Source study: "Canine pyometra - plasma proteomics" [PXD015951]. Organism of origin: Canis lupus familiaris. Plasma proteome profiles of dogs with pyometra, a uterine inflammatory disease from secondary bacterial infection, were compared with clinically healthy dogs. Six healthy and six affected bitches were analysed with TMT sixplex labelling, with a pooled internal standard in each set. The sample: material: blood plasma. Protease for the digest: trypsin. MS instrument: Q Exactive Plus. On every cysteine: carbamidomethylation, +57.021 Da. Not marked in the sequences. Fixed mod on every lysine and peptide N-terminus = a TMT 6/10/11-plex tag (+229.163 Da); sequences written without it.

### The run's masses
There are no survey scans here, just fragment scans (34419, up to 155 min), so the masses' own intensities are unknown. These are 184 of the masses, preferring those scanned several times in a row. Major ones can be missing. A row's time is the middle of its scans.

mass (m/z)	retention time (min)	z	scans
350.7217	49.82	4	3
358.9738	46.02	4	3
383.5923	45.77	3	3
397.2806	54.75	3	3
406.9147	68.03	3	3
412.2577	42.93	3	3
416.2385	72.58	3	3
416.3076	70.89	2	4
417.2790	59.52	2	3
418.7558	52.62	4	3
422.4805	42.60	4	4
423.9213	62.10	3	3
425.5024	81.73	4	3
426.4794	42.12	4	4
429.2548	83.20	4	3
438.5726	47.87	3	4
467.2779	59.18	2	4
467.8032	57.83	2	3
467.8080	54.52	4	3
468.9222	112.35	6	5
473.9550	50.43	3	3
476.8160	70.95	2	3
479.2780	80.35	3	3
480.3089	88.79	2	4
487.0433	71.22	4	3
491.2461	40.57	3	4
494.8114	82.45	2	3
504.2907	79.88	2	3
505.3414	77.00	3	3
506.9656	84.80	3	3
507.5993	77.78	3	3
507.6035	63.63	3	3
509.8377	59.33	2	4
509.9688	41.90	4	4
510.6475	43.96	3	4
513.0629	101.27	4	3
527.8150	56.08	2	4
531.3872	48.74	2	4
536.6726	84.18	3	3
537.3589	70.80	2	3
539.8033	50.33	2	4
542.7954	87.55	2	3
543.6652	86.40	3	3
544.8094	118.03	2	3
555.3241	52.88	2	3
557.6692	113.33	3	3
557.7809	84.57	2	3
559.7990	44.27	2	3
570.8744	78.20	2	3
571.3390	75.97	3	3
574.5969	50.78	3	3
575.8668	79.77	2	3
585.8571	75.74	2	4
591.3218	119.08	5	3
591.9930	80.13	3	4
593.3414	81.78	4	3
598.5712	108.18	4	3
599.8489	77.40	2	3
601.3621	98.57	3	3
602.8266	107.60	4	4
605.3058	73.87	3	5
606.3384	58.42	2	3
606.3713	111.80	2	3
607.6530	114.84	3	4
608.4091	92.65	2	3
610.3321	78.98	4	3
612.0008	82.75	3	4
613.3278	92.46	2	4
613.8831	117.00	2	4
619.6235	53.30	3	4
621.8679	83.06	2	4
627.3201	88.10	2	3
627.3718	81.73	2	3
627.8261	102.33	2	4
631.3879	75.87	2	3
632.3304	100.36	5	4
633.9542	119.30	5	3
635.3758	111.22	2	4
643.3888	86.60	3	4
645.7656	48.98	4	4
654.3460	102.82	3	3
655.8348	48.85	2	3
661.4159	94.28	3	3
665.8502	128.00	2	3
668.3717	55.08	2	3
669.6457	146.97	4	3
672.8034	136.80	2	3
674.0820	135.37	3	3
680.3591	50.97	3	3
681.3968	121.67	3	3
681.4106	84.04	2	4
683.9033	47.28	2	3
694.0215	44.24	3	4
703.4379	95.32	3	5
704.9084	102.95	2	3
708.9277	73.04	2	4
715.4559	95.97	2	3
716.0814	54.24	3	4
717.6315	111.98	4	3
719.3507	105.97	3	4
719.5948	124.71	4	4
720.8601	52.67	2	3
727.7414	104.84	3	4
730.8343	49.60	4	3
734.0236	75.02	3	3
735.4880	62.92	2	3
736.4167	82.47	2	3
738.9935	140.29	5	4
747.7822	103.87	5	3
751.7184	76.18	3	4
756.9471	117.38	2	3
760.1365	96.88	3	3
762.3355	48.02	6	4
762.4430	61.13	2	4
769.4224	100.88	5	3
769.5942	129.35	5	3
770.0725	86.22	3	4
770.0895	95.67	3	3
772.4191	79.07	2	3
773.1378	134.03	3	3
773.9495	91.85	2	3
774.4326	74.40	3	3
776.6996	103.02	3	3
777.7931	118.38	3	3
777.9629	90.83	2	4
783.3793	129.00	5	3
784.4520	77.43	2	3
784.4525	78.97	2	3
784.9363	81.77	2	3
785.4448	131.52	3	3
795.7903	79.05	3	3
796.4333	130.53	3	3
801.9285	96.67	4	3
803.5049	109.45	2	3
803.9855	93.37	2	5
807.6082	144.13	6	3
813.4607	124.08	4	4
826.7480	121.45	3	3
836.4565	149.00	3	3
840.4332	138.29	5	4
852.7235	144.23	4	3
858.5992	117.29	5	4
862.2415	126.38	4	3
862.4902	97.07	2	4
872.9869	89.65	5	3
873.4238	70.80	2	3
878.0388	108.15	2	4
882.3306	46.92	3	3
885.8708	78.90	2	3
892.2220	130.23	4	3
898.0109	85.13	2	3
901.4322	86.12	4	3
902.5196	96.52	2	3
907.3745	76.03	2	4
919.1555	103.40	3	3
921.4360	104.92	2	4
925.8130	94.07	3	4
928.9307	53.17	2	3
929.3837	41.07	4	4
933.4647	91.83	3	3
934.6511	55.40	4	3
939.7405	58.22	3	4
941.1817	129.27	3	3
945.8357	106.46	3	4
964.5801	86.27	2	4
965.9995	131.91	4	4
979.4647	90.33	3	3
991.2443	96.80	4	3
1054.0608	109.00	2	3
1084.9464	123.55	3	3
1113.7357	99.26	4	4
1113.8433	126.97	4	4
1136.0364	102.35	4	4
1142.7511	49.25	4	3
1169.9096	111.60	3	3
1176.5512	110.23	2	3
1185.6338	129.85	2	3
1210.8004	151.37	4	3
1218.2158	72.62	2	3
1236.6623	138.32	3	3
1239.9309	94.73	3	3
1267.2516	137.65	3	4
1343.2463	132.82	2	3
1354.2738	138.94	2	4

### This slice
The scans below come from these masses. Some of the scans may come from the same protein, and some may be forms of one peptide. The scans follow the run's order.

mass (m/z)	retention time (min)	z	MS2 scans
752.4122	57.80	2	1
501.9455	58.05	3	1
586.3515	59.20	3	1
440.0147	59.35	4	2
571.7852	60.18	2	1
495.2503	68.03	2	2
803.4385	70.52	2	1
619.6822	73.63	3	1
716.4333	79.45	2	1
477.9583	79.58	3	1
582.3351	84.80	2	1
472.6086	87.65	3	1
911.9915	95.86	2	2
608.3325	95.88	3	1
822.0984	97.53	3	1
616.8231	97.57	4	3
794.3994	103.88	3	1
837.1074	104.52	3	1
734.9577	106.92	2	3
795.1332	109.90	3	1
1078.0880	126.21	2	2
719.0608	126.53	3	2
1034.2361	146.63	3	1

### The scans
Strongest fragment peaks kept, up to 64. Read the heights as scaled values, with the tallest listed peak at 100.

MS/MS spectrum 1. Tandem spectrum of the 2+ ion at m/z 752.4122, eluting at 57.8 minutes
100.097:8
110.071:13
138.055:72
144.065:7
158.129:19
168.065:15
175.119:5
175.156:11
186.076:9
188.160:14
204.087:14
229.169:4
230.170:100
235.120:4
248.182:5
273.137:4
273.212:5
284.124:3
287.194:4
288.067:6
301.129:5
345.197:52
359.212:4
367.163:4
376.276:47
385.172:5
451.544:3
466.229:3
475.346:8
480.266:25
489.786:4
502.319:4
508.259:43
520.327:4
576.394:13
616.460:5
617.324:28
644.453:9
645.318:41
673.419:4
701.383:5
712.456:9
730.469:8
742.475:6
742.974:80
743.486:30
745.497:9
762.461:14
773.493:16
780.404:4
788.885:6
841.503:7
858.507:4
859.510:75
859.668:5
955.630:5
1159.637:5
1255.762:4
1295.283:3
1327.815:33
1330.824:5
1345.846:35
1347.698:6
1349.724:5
Peaks accounted for:
230.170 → whole tag
859.510 → y6
345.197 → b1
376.276 → y1
508.259 → b2
645.318 → b3
617.324 → a3
480.266 → a2
762.461 → y5
110.071 → imm H
576.394 → y3
475.346 → y2
841.503 → y6-H2O
385.172 → internal-PGET
1159.637 → y8
489.786 → y7-H2O(2+)
284.124 → internal-PGE
Proposed peptide: DYHPGETVK
Certainty: 99%
From: C4a anaphylatoxin (LOC481722, A0A8P0PB17)

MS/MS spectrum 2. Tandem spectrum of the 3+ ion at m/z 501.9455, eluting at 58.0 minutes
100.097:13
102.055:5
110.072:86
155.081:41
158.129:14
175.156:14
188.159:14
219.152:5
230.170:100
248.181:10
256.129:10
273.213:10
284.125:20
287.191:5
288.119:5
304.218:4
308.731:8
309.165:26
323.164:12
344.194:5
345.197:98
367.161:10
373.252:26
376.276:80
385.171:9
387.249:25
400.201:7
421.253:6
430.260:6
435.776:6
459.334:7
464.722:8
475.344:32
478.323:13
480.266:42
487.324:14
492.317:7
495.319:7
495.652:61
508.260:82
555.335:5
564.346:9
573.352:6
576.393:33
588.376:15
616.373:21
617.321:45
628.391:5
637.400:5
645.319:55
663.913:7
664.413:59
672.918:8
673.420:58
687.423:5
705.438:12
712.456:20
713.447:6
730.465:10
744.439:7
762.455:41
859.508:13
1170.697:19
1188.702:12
The same neutral mass as scan 1, at another charge and at about the same time. Shared peaks include scan 1's b1, b2, b3, y1, y2, y3, y5 and y6.
Peaks accounted for:
230.170 → whole tag
345.197 → b1
110.072 → imm H
508.260 → b2
376.276 → y1
645.319 → b3
617.321 → a3
480.266 → a2
762.455 → y5
155.081 → internal-PG
576.393 → y3
475.344 → y2
284.125 → internal-PGE
859.508 → y6
323.164 → b3(2+)
705.438 → y4
385.171 → internal-PGET
464.722 → b6(2+)
400.201 → b5(2+)
744.439 → y5-H2O
421.253 → y6-H2O(2+)
430.260 → y6(2+)
687.423 → y4-H2O
102.055 → imm E
288.119 → internal-GET
Proposed peptide: DYHPGETVK
Certainty: 99%
From: C4a anaphylatoxin (LOC481722, A0A8P0PB17)

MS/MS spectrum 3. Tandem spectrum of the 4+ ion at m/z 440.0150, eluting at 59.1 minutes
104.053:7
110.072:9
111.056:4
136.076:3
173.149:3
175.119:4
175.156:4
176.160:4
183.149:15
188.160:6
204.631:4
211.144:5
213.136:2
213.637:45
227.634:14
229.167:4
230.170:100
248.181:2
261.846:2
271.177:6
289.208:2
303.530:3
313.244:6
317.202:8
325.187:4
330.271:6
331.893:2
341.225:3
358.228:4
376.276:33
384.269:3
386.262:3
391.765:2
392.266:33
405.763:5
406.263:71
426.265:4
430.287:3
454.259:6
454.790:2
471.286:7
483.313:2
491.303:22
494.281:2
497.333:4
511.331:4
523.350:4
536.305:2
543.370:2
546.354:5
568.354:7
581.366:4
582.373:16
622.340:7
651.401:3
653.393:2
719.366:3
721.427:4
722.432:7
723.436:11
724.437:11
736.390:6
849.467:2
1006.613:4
Peaks accounted for:
230.170 → whole tag
406.263 → b3(2+)
376.276 → y1
491.303 → y2
227.634 → b2(2+)
110.072 → imm H
317.202 → b1
104.053 → imm M
568.354 → b6(2+)
622.340 → y3
271.177 → b3(3+)
454.259 → b2
736.390 → y4
325.187 → internal-PLN
426.265 → a2
511.331 → b5(2+)
341.225 → b5(3+)
719.366 → y4-NH3
303.530 → b4(3+)
289.208 → a1
454.790 → b4(2+)
849.467 → y5
Proposed peptide: SHKPLNMDK
Certainty: 99%
From: C4a anaphylatoxin (LOC481722, A0A8P0PB17)

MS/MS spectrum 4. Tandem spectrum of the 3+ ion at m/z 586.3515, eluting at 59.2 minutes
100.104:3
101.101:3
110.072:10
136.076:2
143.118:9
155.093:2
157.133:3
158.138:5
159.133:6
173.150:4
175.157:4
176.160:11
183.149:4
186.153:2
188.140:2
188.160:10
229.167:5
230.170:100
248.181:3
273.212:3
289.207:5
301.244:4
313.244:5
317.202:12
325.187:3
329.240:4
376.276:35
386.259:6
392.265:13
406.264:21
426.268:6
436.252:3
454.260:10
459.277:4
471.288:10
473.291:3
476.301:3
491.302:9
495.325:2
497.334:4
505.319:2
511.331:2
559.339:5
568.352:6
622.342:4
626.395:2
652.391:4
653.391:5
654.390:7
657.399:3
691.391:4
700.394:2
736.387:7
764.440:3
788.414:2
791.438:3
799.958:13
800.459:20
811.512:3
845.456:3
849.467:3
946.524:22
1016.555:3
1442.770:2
Same neutral mass as scan 3, at another charge and at about the same time. The peaks in common include that scan's b3(2+), b5(2+), b6(2+), y1, y2, y3, y4 and y5.
Peaks accounted for:
230.170 → whole tag
376.276 → y1
946.524 → y6
406.264 → b3(2+)
317.202 → b1
454.260 → b2
110.072 → imm H
491.302 → y2
736.387 → y4
568.352 → b6(2+)
426.268 → a2
559.339 → b6-H2O(2+)
289.207 → a1
622.342 → y3
652.391 → y7(2+)
691.391 → b8(2+)
325.187 → internal-PLN
473.291 → y2-H2O
849.467 → y5
436.252 → b2-H2O
811.512 → b3
511.331 → b5(2+)
Proposed peptide: SHKPLNMDK
Certainty: 99%
From: C4a anaphylatoxin (LOC481722, A0A8P0PB17)

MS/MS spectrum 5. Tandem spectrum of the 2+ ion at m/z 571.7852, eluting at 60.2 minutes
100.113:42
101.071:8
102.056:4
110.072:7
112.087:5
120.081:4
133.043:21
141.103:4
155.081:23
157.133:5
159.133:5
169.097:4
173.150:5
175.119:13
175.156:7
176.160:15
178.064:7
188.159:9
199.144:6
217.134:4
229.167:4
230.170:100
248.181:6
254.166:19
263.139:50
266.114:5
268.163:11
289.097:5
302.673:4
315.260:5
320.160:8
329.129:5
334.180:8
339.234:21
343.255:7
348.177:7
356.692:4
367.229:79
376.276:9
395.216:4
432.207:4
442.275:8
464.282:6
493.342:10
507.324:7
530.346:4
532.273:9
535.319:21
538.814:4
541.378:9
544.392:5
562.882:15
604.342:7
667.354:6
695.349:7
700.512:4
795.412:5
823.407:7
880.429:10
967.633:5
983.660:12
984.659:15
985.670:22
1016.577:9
Peaks accounted for:
230.170 → whole tag
367.229 → b1
263.139 → y2
535.319 → b3
133.043 → imm C(cam)
339.234 → a1
880.429 → b6
101.071 → imm Q
320.160 → y3
695.349 → b4
348.177 → b4(2+)
823.407 → b5
110.072 → imm H
507.324 → a3
464.282 → b2
667.354 → a4
329.129 → internal-PAC
795.412 → a5
120.081 → imm F
432.207 → b6-NH3(2+)
Proposed peptide: HPACQGPF
Certainty: 98%
From: C4a anaphylatoxin (LOC481722, A0A8P0PB17)

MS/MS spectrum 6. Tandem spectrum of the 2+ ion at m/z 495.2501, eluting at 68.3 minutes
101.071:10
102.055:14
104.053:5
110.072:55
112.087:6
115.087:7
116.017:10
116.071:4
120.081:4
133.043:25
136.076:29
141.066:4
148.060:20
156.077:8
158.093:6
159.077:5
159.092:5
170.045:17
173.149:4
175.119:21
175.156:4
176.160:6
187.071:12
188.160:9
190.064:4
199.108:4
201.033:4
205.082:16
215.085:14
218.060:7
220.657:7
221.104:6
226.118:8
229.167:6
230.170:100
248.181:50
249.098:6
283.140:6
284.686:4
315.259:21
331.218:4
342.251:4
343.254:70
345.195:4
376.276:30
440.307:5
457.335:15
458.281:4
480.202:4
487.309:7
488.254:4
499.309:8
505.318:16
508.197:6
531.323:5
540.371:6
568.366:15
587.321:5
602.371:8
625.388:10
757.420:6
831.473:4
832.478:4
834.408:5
Peaks accounted for:
230.170 → whole tag
343.254 → b1
133.043 → imm C(cam)
315.259 → a1
148.060 → y1
205.082 → y2
568.366 → b3
102.055 → imm E
187.071 → y2-H2O
625.388 → b4
101.071 → imm Q
283.140 → internal-PQG
540.371 → a3
440.307 → b2
Proposed peptide: LPQGCGE
Certainty: 98%
From: C4a anaphylatoxin (LOC481722, A0A8P0PB17)

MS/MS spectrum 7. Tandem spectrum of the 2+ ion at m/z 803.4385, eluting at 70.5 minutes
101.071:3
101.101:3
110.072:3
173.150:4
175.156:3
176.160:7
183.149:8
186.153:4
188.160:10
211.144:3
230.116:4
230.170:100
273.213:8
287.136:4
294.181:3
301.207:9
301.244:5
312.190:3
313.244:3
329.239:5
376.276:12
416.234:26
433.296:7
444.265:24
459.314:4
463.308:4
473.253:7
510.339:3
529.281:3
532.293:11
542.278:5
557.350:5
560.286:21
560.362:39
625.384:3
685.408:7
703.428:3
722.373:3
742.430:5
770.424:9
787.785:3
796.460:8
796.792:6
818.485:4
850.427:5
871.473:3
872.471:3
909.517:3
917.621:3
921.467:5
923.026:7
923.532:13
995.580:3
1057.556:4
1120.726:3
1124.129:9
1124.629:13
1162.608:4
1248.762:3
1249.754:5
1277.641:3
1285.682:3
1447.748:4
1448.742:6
Peaks accounted for:
230.170 → whole tag
444.265 → b2
376.276 → y1
433.296 → y2
685.408 → b4
301.244 → a1
921.467 → y7
850.427 → y6
329.239 → b1
557.350 → b3
1162.608 → y9
101.071 → imm Q
1277.641 → y10
722.373 → y4
Proposed peptide: VDIQAGACEGK
Certainty: 99%
From: C4a anaphylatoxin (LOC481722, A0A8P0PB17)

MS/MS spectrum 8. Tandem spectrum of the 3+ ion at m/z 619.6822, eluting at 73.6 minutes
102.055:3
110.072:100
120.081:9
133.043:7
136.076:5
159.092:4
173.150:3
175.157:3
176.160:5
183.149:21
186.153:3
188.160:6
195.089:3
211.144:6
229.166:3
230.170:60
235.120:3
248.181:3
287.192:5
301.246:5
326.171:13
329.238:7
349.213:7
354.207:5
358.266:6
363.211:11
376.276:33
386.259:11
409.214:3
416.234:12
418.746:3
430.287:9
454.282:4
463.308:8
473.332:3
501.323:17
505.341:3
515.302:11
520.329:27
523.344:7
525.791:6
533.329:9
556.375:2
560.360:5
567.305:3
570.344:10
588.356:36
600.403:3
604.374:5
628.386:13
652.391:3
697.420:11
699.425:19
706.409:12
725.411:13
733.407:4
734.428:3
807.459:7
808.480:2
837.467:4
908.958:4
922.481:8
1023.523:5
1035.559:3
Peaks accounted for:
110.072 → imm H
230.170 → whole tag
588.356 → b4
376.276 → y1
520.329 → y3
183.149 → internal-PL-CO
501.323 → b3
326.171 → internal-PLD
725.411 → b5
706.409 → y4
697.420 → a5
363.211 → b5(2+)
570.344 → b4-H2O
430.287 → b2
463.308 → y2
922.481 → y6
807.459 → y5
329.238 → b1
211.144 → internal-PL
358.266 → y1-H2O
525.791 → b8(2+)
560.360 → a4
354.207 → b5-H2O(2+)
301.246 → a1
159.092 → imm W
567.305 → b9-H2O(2+)
1035.559 → y7
473.332 → a3
235.120 → internal-HP
Proposed peptide: VTASHPLDTWGSK
Certainty: 99%
From: C4a anaphylatoxin (LOC481722, A0A8P0PB17)
Further peaks fit a co-eluting peptide: ADVLAHGEGQEFK (3+, m/z 620.34): b2 416.234, b3 515.302, y2 523.344, b4 628.386, y3 652.391, b5 699.425, y5 837.467

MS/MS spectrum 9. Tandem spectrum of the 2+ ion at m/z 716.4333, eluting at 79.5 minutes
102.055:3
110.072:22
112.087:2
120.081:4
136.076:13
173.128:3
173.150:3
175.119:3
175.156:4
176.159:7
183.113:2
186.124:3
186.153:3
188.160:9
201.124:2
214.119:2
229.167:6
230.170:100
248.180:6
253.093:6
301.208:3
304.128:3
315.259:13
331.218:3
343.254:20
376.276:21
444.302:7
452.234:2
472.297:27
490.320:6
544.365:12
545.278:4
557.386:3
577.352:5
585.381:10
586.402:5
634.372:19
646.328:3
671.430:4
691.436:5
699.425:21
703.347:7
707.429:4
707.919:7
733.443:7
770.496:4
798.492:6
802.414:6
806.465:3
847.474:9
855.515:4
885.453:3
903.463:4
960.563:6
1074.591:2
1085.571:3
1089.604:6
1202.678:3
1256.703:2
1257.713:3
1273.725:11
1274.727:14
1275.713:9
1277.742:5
Peaks accounted for:
230.170 → whole tag
472.297 → b2
376.276 → y1
699.425 → b4
343.254 → b1
634.372 → y4
315.259 → a1
585.381 → b3
707.919 → precursor-NH3(2+)
444.302 → a2
733.443 → y5
798.492 → b5
960.563 → y7
1089.604 → y8
490.320 → y2
577.352 → y3
707.429 → precursor-H2O(2+)
855.515 → b6
671.430 → a4
770.496 → a5
557.386 → a3
102.055 → imm E
Proposed peptide: LELNVGSNK
Certainty: 99%
From: C4a anaphylatoxin (LOC481722, A0A8P0PB17)
Further peaks fit a co-eluting peptide: ENTEVTVTVHDFPAK (3+, m/z 715.73): y3 544.365, y4 691.436, b4 703.347, b5 802.414, y5 806.465, b6 903.463

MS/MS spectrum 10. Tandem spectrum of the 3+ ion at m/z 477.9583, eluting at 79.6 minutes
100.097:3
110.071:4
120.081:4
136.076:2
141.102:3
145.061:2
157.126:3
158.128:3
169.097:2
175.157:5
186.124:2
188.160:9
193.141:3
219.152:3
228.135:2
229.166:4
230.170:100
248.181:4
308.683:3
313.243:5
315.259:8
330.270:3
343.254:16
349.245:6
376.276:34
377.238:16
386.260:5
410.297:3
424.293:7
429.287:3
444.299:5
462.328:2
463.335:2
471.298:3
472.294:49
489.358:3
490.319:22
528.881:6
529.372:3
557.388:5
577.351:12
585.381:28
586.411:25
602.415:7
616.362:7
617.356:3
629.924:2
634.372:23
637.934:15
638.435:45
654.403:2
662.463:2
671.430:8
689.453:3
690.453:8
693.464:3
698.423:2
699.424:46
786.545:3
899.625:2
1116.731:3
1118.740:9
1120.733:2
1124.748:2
The same neutral mass as scan 9, in a different charge state and at about the same time. Recurring here: scan 9's b1, b2, b3, b4, y1, y2, y3 and y4.
Peaks accounted for:
230.170 → whole tag
472.294 → b2
699.424 → b4
376.276 → y1
585.381 → b3
634.372 → y4
490.319 → y2
343.254 → b1
577.351 → y3
315.259 → a1
671.430 → a4
616.362 → y4-H2O
444.299 → a2
557.388 → a3
308.683 → y4-H2O(2+)
228.135 → internal-LN
145.061 → internal-GS
Proposed peptide: LELNVGSNK
Certainty: 99%
From: C4a anaphylatoxin (LOC481722, A0A8P0PB17)

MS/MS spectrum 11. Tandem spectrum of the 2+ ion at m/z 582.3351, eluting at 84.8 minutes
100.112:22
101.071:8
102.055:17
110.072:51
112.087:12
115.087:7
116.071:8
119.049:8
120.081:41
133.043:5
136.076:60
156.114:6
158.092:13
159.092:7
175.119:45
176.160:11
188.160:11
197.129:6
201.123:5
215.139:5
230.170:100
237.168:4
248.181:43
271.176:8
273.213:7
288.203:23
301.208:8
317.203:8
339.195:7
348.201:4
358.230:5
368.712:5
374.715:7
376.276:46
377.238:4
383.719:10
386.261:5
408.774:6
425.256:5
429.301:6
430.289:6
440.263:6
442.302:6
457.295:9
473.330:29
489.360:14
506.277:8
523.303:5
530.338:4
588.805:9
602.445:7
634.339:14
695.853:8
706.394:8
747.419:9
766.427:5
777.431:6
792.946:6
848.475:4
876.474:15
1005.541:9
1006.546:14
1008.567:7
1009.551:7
Peaks accounted for:
230.170 → whole tag
175.119 → y1
120.081 → imm F
288.203 → y2
102.055 → imm E
876.474 → b5
634.339 → b3
158.092 → y1-NH3
112.087 → imm R-NH3
747.419 → b4
271.176 → y2-NH3
506.277 → b2
101.071 → imm Q
530.338 → y4
848.475 → a5
377.238 → b1
Proposed peptide: FEQLELR
Certainty: 98%
From: C4a anaphylatoxin (LOC481722, A0A8P0PB17)

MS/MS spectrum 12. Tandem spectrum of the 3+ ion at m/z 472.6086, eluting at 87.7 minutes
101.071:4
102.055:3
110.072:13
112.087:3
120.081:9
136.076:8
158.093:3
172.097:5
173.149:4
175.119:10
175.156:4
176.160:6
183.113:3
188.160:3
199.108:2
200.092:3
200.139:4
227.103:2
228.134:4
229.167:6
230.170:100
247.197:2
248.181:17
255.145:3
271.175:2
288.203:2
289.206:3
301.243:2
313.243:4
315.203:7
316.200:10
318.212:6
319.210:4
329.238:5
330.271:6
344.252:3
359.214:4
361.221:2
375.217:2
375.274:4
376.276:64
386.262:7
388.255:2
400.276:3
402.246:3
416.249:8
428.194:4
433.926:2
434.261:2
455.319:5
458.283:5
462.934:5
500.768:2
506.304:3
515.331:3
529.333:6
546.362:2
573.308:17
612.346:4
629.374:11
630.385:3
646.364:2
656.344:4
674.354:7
Peaks accounted for:
230.170 → whole tag
573.308 → b3
629.374 → y5
175.119 → y1
674.354 → b4
458.283 → b2
329.238 → b1
656.344 → b4-H2O
612.346 → y5-NH3
158.093 → y1-NH3
515.331 → y4
402.246 → y3
112.087 → imm R-NH3
102.055 → imm E
271.175 → y2-NH3
301.243 → a1
646.364 → a4
288.203 → y2
Proposed peptide: VEDTLNLNLR
Certainty: 99%
From: C4a anaphylatoxin (LOC481722, A0A8P0PB17)

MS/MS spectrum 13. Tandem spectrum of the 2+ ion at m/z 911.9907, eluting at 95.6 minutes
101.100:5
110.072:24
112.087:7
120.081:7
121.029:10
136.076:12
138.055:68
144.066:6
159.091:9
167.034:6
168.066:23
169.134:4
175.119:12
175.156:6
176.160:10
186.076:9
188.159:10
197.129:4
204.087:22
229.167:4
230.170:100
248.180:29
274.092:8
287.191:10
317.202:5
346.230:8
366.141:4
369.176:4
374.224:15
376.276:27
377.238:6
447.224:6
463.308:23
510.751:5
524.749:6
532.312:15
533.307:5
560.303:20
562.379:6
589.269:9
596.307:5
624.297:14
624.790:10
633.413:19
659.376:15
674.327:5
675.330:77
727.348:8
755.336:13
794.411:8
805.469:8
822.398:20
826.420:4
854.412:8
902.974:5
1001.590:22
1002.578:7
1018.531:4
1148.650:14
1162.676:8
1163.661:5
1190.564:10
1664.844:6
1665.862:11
Peaks accounted for:
230.170 → whole tag
675.330 → b4
376.276 → y1
463.308 → y2
1001.590 → y8
560.303 → b3
822.398 → b5
633.413 → y4
374.224 → b2
532.312 → a3
1148.650 → y9
1190.564 → b9
287.191 → b1
159.091 → imm W
805.469 → y6
346.230 → a2
120.081 → imm F
562.379 → y3
369.176 → internal-PVGD
Proposed peptide: GSWDFPVGDAVSK
Certainty: 99%
From: C4a anaphylatoxin (LOC481722, A0A8P0PB17)

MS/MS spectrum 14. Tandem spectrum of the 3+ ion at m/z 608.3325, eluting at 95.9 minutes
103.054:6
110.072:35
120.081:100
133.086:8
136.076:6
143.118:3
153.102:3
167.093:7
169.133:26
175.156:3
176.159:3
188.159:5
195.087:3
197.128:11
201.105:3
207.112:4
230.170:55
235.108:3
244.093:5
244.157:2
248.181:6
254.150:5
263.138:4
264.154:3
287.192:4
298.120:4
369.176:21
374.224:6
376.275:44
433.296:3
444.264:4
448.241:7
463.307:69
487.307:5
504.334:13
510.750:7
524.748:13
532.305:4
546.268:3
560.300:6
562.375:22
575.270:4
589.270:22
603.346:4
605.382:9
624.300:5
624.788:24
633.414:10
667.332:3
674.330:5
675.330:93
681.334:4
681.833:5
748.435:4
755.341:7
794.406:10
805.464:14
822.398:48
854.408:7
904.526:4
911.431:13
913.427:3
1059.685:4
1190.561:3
Same neutral mass as scan 13, in a different charge state and at about the same time. Shared peaks include that scan's b4, b5, b9, y1, y2, y3, y4 and y6.
Peaks accounted for:
120.081 → imm F
675.330 → b4
463.307 → y2
230.170 → whole tag
822.398 → b5
376.275 → y1
169.133 → internal-PV-CO
562.375 → y3
369.176 → internal-PVGD
805.464 → y6
197.128 → internal-PV
794.406 → a5
633.414 → y4
560.300 → b3
374.224 → b2
254.150 → internal-PVG
244.093 → internal-GDA
904.526 → y7
287.192 → b1
748.435 → y5
532.305 → a3
1190.561 → b9
Proposed peptide: GSWDFPVGDAVSK
Certainty: 99%
From: C4a anaphylatoxin (LOC481722, A0A8P0PB17)
Further peaks fit a co-eluting peptide: FSCMVGHEALPMSFTQK (4+, m/z 607.81): y2 504.334, y3 605.382, b3 624.300, b4 755.341, b5 854.408, b6 911.431

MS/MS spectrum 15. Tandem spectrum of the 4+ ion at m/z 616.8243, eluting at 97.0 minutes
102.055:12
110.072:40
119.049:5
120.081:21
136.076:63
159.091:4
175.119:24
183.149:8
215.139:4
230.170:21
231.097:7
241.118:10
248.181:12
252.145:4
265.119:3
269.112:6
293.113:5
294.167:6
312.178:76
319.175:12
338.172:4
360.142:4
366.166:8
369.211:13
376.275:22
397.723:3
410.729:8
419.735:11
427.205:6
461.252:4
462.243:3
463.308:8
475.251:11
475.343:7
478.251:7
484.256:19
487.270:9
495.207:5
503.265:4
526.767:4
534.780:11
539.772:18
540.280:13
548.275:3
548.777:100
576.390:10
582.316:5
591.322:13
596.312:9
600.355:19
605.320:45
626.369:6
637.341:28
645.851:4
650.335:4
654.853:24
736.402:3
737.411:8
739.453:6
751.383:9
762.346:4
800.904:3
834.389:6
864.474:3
Peaks accounted for:
548.777 → b8(2+)
312.178 → y2
136.076 → imm Y
605.320 → b9(2+)
110.072 → imm H
637.341 → y5
654.853 → b10(2+)
175.119 → y1
230.170 → whole tag
600.355 → b4
484.256 → b7(2+)
539.772 → b8-H2O(2+)
369.211 → b5(2+)
102.055 → imm E
319.175 → y5(2+)
419.735 → b6(2+)
475.251 → b7-H2O(2+)
596.312 → b9-H2O(2+)
487.270 → b3
751.383 → y6
410.729 → b6-H2O(2+)
737.411 → b5
231.097 → internal-TE
294.167 → y2-H2O
427.205 → y3
293.113 → internal-YE
645.851 → b10-H2O(2+)
360.142 → internal-TEE
864.474 → y7
265.119 → internal-YE-CO
800.904 → b12(2+)
Proposed peptide: EGAIHTEEIVYELNPLDHR
Certainty: 99%
From: C4a anaphylatoxin (LOC481722, A0A8P0PB17)

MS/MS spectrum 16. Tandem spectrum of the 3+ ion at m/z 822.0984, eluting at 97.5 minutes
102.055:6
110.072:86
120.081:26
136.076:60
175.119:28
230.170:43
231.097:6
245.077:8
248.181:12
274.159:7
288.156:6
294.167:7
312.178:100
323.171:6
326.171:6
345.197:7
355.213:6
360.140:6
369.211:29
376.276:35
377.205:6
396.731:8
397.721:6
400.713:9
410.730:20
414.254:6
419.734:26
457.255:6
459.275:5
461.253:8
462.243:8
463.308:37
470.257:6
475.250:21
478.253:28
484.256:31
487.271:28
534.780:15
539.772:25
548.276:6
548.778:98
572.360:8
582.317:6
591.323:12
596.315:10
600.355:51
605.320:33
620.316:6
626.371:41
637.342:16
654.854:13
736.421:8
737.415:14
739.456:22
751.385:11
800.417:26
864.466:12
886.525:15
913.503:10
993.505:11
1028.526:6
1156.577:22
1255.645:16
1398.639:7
Same neutral mass as scan 15, in a different charge state and at about the same time. Shared peaks include scan 15's b8(2+), b9(2+), b10(2+), y1, y2, y5, y6 and y7.
Peaks accounted for:
312.178 → y2
548.778 → b8(2+)
110.072 → imm H
136.076 → imm Y
600.355 → b4
230.170 → whole tag
605.320 → b9(2+)
484.256 → b7(2+)
369.211 → b5(2+)
175.119 → y1
487.271 → b3
419.734 → b6(2+)
539.772 → b8-H2O(2+)
1156.577 → y9
475.250 → b7-H2O(2+)
410.730 → b6-H2O(2+)
1255.645 → y10
637.342 → y5
737.415 → b5
654.854 → b10(2+)
864.466 → y7
751.385 → y6
993.505 → y8
596.315 → b9-H2O(2+)
572.360 → a4
294.167 → y2-H2O
360.140 → internal-TEE
231.097 → internal-TE
620.316 → y5-NH3
326.171 → internal-PLD
102.055 → imm E
459.275 → a3
Proposed peptide: EGAIHTEEIVYELNPLDHR
Certainty: 99%
From: C4a anaphylatoxin (LOC481722, A0A8P0PB17)
Further peaks fit a co-eluting peptide: M[Oxidation]TPPQLDEDGSYFLYSK (3+, m/z 822.42): y1 376.276, y2 463.308, b2 478.253, y3 626.371, y4 739.456, b5 800.417, y5 886.525, b6 913.503, b7 1028.526

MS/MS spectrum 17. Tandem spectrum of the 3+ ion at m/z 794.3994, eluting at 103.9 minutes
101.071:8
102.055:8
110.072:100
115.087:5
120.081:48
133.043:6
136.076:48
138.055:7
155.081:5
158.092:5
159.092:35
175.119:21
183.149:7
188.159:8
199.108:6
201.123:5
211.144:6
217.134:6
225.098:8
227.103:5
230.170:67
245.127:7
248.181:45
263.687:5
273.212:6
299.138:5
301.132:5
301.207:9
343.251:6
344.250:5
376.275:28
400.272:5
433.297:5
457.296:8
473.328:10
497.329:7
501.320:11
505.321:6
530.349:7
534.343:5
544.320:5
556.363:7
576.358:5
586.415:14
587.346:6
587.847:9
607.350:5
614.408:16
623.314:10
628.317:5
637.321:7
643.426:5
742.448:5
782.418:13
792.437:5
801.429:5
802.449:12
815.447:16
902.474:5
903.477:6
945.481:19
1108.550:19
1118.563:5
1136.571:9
Peaks accounted for:
110.072 → imm H
230.170 → whole tag
120.081 → imm F
136.076 → imm Y
175.119 → y1
1108.550 → y8
945.481 → y7
815.447 → b7
782.418 → y6
623.314 → y9(2+)
1136.571 → b10
301.207 → b1
457.296 → b3
225.098 → internal-SH
245.127 → y2-NH3
556.363 → b4
637.321 → b11(2+)
903.477 → b8+i
273.212 → a1
201.123 → internal-LS
902.474 → b8
400.272 → b2
158.092 → y1-NH3
1118.563 → b10-H2O
628.317 → b11-H2O(2+)
Proposed peptide: AVGVSGDSFSHYYYMILSR
Certainty: 99%
From: C4a anaphylatoxin (LOC481722, A0A8P0PB17)

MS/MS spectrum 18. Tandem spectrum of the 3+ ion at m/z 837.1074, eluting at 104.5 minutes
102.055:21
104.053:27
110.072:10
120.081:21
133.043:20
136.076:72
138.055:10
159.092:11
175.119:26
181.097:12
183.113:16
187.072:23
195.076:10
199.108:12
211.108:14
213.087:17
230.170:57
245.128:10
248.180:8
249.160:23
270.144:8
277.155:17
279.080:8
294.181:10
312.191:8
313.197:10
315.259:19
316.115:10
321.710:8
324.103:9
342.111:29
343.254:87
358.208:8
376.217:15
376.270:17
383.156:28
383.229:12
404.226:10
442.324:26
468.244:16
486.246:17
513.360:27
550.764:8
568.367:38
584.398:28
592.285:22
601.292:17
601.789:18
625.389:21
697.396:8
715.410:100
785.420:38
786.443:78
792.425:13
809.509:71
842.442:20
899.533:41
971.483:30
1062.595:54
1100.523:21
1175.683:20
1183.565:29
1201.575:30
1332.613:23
Peaks accounted for:
715.410 → y7
343.254 → b1
786.443 → y8
136.076 → imm Y
230.170 → whole tag
1062.595 → y10
899.533 → y9
785.420 → b5
568.367 → b3
971.483 → b7
1201.575 → b9
1183.565 → b9-H2O
104.053 → imm M
175.119 → y1
249.160 → internal-IY-CO
187.072 → internal-GE
1332.613 → b10
102.055 → imm E
625.389 → b4
1100.523 → b8
1175.683 → y11
842.442 → b6
133.043 → imm C(cam)
315.259 → a1
277.155 → internal-IY
383.229 → internal-LAPT
181.097 → internal-PT-H2O
199.108 → internal-PT
245.128 → y2-NH3
316.115 → internal-GEQ[Deamidated]
294.181 → internal-PTL-H2O
404.226 → y4
270.144 → internal-APT
312.191 → internal-PTL
358.208 → y7(2+)
697.396 → y7-H2O
Proposed peptide: LPQGCGEQ[Deamidated]TMIYLAPTLAASR picked at isotope +2
Certainty: 90%
From: C4a anaphylatoxin (LOC481722, A0A8P0PB17)

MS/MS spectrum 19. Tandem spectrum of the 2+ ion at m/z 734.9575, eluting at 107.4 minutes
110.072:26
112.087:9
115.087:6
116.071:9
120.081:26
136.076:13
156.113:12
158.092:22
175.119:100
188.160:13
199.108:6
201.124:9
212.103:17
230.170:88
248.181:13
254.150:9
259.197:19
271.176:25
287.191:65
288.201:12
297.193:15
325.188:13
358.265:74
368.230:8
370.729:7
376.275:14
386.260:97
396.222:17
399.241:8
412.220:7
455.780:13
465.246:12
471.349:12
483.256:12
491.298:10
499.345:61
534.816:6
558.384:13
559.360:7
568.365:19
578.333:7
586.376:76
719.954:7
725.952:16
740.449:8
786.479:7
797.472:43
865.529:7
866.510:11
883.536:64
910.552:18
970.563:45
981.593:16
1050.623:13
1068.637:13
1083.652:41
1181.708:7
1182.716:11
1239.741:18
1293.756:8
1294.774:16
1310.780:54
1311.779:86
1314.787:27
Peaks accounted for:
175.119 → y1
386.260 → b2
230.170 → whole tag
586.376 → b4
358.265 → a2
287.191 → b1
883.536 → y9
499.345 → b3
970.563 → y10
797.472 → b7
1083.652 → y11
271.176 → y2-NH3
158.092 → y1-NH3
568.365 → b4-H2O
259.197 → a1
910.552 → b8
212.103 → internal-PGG
396.222 → internal-PGGLA
981.593 → b9
725.952 → precursor-H2O(2+)
1050.623 → b10-H2O
325.188 → internal-PGGL
558.384 → a4
483.256 → internal-PGGLAS
288.201 → y2
471.349 → a3
1182.716 → y12
866.510 → y9-NH3
112.087 → imm R-NH3
201.124 → internal-LS
740.449 → b6
786.479 → y8
559.360 → y5
865.529 → y9-H2O
1181.708 → b11
Proposed peptide: GVLSPGGLASLLR
Certainty: 99%
From: C4a anaphylatoxin (LOC481722, A0A8P0PB17)

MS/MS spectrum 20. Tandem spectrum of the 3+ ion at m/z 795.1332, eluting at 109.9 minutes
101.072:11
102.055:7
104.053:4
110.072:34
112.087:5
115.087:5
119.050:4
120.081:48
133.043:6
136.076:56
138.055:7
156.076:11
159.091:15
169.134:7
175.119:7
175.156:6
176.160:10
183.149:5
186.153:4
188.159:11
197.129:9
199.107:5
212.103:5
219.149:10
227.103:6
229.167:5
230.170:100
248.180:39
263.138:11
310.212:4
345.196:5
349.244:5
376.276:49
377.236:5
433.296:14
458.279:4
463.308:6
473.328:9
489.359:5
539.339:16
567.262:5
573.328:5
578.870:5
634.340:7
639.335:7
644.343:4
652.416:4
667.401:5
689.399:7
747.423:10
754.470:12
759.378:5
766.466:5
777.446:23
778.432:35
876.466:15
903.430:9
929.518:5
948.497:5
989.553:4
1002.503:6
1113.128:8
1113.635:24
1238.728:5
Relative to scan 11, this peptide measures about 1219.72 Da heavier. Recurring here: scan 11's b1, b3, b4 and b5.
Peaks accounted for:
230.170 → whole tag
136.076 → imm Y
376.276 → y1
120.081 → imm F
876.466 → b5
754.470 → y10(2+)
101.072 → imm Q
747.423 → b4
634.340 → b3
102.055 → imm E
112.087 → imm R-NH3
349.244 → a1
377.236 → b1
489.359 → y2
1238.728 → y8
573.328 → b7(2+)
766.466 → y4
652.416 → y3
989.553 → b6
310.212 → internal-PVL
Proposed peptide: FEQLELRPVLYNYLK
Certainty: 99%
From: C4a anaphylatoxin (LOC481722, A0A8P0PB17)

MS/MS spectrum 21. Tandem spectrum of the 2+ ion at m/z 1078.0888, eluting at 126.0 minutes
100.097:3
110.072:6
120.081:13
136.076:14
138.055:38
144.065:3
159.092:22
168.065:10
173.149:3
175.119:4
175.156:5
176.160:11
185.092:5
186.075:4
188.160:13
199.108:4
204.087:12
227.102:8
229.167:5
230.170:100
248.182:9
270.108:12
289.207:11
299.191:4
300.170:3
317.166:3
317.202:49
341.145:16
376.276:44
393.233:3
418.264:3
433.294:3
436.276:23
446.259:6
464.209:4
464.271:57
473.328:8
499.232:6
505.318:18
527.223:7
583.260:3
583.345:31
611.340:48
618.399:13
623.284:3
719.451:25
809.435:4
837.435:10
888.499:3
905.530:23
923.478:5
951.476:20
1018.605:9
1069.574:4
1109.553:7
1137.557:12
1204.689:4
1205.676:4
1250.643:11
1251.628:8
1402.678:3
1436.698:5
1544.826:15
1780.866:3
Peaks accounted for:
230.170 → whole tag
464.271 → b2
317.202 → b1
611.340 → b3
376.276 → y1
583.345 → a3
719.451 → y4
436.276 → a2
905.530 → y5
159.092 → imm W
951.476 → b6
505.318 → y2
341.145 → internal-PEN
1544.826 → y10
120.081 → imm F
618.399 → y3
1137.557 → b7
289.207 → a1
1250.643 → b8
837.435 → b5
1018.605 → y6
227.102 → internal-PE
527.223 → internal-PENW
446.259 → b2-H2O
923.478 → a6
199.108 → internal-PE-CO
1204.689 → y7
1069.574 → precursor-NH3(2+)
809.435 → a5
300.170 → internal-WL
888.499 → y5-NH3
Proposed peptide: SFFPENWLWTLEK
Certainty: 99%
From: C4a anaphylatoxin (LOC481722, A0A8P0PB17)

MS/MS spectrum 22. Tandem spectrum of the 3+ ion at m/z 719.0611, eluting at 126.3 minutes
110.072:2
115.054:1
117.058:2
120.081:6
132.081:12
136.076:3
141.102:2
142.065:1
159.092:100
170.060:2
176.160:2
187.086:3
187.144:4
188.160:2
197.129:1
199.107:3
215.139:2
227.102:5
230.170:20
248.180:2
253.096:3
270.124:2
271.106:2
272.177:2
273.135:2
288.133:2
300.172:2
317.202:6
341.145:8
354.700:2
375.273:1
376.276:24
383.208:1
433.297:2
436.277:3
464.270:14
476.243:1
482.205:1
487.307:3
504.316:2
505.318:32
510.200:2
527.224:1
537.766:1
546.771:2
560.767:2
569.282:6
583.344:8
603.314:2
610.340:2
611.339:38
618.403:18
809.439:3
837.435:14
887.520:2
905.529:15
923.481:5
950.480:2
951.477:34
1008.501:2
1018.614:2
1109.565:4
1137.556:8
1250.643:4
The same neutral mass as scan 21, in a different charge state and at about the same time. Recurring here: that scan's b6, b7, b8, y1, y2, y3, y5 and y6.
Peaks accounted for:
159.092 → imm W
611.339 → b3
951.477 → b6
505.318 → y2
376.276 → y1
230.170 → whole tag
618.403 → y3
905.529 → y5
464.270 → b2
837.435 → b5
1137.556 → b7
583.344 → a3
341.145 → internal-PEN
120.081 → imm F
317.202 → b1
227.102 → internal-PE
923.481 → a6
1109.565 → a7
1250.643 → b8
187.144 → internal-TL-CO
487.307 → y2-H2O
436.277 → a2
199.107 → internal-PE-CO
809.439 → a5
887.520 → y5-H2O
270.124 → internal-WT-H2O
288.133 → internal-WT
272.177 → internal-WL-CO
1018.614 → y6
300.172 → internal-WL
215.139 → internal-TL
527.224 → internal-PENW
197.129 → internal-TL-H2O
Proposed peptide: SFFPENWLWTLEK
Certainty: 99%
From: C4a anaphylatoxin (LOC481722, A0A8P0PB17)

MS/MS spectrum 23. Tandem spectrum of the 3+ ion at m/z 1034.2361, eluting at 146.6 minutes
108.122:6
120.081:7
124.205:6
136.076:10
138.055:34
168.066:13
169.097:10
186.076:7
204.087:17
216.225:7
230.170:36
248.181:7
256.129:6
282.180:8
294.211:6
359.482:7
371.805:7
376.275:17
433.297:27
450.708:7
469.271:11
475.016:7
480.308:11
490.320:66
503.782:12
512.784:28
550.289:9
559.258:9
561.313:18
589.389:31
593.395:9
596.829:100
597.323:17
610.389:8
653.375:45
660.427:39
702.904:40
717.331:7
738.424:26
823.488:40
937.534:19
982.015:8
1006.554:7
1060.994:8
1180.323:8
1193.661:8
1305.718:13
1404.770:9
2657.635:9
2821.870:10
Peaks accounted for:
596.829 → b9(2+)
490.320 → y3
653.375 → b10(2+)
702.904 → b11(2+)
823.488 → y6
660.427 → y5
230.170 → whole tag
589.389 → y4
512.784 → b7(2+)
433.297 → y2
738.424 → b12(2+)
937.534 → b6
561.313 → b8(2+)
376.275 → y1
1305.718 → b10
503.782 → b7-H2O(2+)
469.271 → b6(2+)
480.308 → b2
169.097 → internal-PA
136.076 → imm Y
593.395 → b3
982.015 → b17(2+)
282.180 → internal-PAL
1006.554 → b7-H2O
256.129 → internal-SPA
Proposed peptide: LHLQTDSPALVALGAMDMALYAVGGK
Certainty: 99%
From: C4a anaphylatoxin (LOC481722, A0A8P0PB17)

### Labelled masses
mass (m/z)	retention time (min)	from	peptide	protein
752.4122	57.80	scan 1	DYHPGETVK	C4a anaphylatoxin (A0A8P0PB17)
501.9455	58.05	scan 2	DYHPGETVK	C4a anaphylatoxin (A0A8P0PB17)
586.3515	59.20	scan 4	SHKPLNMDK	C4a anaphylatoxin (A0A8P0PB17)
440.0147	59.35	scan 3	SHKPLNMDK	C4a anaphylatoxin (A0A8P0PB17)
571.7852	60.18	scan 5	HPACQGPF	C4a anaphylatoxin (A0A8P0PB17)
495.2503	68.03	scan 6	LPQGCGE	C4a anaphylatoxin (A0A8P0PB17)
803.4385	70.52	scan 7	VDIQAGACEGK	C4a anaphylatoxin (A0A8P0PB17)
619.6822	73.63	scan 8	VTASHPLDTWGSK	C4a anaphylatoxin (A0A8P0PB17)
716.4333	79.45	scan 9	LELNVGSNK	C4a anaphylatoxin (A0A8P0PB17)
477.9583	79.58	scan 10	LELNVGSNK	C4a anaphylatoxin (A0A8P0PB17)
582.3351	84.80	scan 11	FEQLELR	C4a anaphylatoxin (A0A8P0PB17)
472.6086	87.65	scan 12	VEDTLNLNLR	C4a anaphylatoxin (A0A8P0PB17)
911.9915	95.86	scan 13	GSWDFPVGDAVSK	C4a anaphylatoxin (A0A8P0PB17)
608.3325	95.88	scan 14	GSWDFPVGDAVSK	C4a anaphylatoxin (A0A8P0PB17)
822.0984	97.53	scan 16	EGAIHTEEIVYELNPLDHR	C4a anaphylatoxin (A0A8P0PB17)
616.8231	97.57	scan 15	EGAIHTEEIVYELNPLDHR	C4a anaphylatoxin (A0A8P0PB17)
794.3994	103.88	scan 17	AVGVSGDSFSHYYYMILSR	C4a anaphylatoxin (A0A8P0PB17)
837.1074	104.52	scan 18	LPQGCGEQ[Deamidated]TMIYLAPTLAASR picked at isotope +2	C4a anaphylatoxin (A0A8P0PB17)
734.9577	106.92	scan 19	GVLSPGGLASLLR	C4a anaphylatoxin (A0A8P0PB17)
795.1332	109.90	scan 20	FEQLELRPVLYNYLK	C4a anaphylatoxin (A0A8P0PB17)
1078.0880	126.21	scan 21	SFFPENWLWTLEK	C4a anaphylatoxin (A0A8P0PB17)
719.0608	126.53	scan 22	SFFPENWLWTLEK	C4a anaphylatoxin (A0A8P0PB17)
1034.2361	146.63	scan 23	LHLQTDSPALVALGAMDMALYAVGGK	C4a anaphylatoxin (A0A8P0PB17)

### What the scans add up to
- Scans 1, 2, 3, 4, 5, 6, 7, 8, 9, 10, 11, 12, 13, 14, 15, 16, 17, 18, 19, 20, 21, 22 and 23: 17 peptides of C4a anaphylatoxin (LOC481722, A0A8P0PB17). These scans cover residues 637-665, 713-776, 879-886, 930-942, 1000-1014, 1071-1083, 1090-1108 and 1134-1180 of its 1898 residues.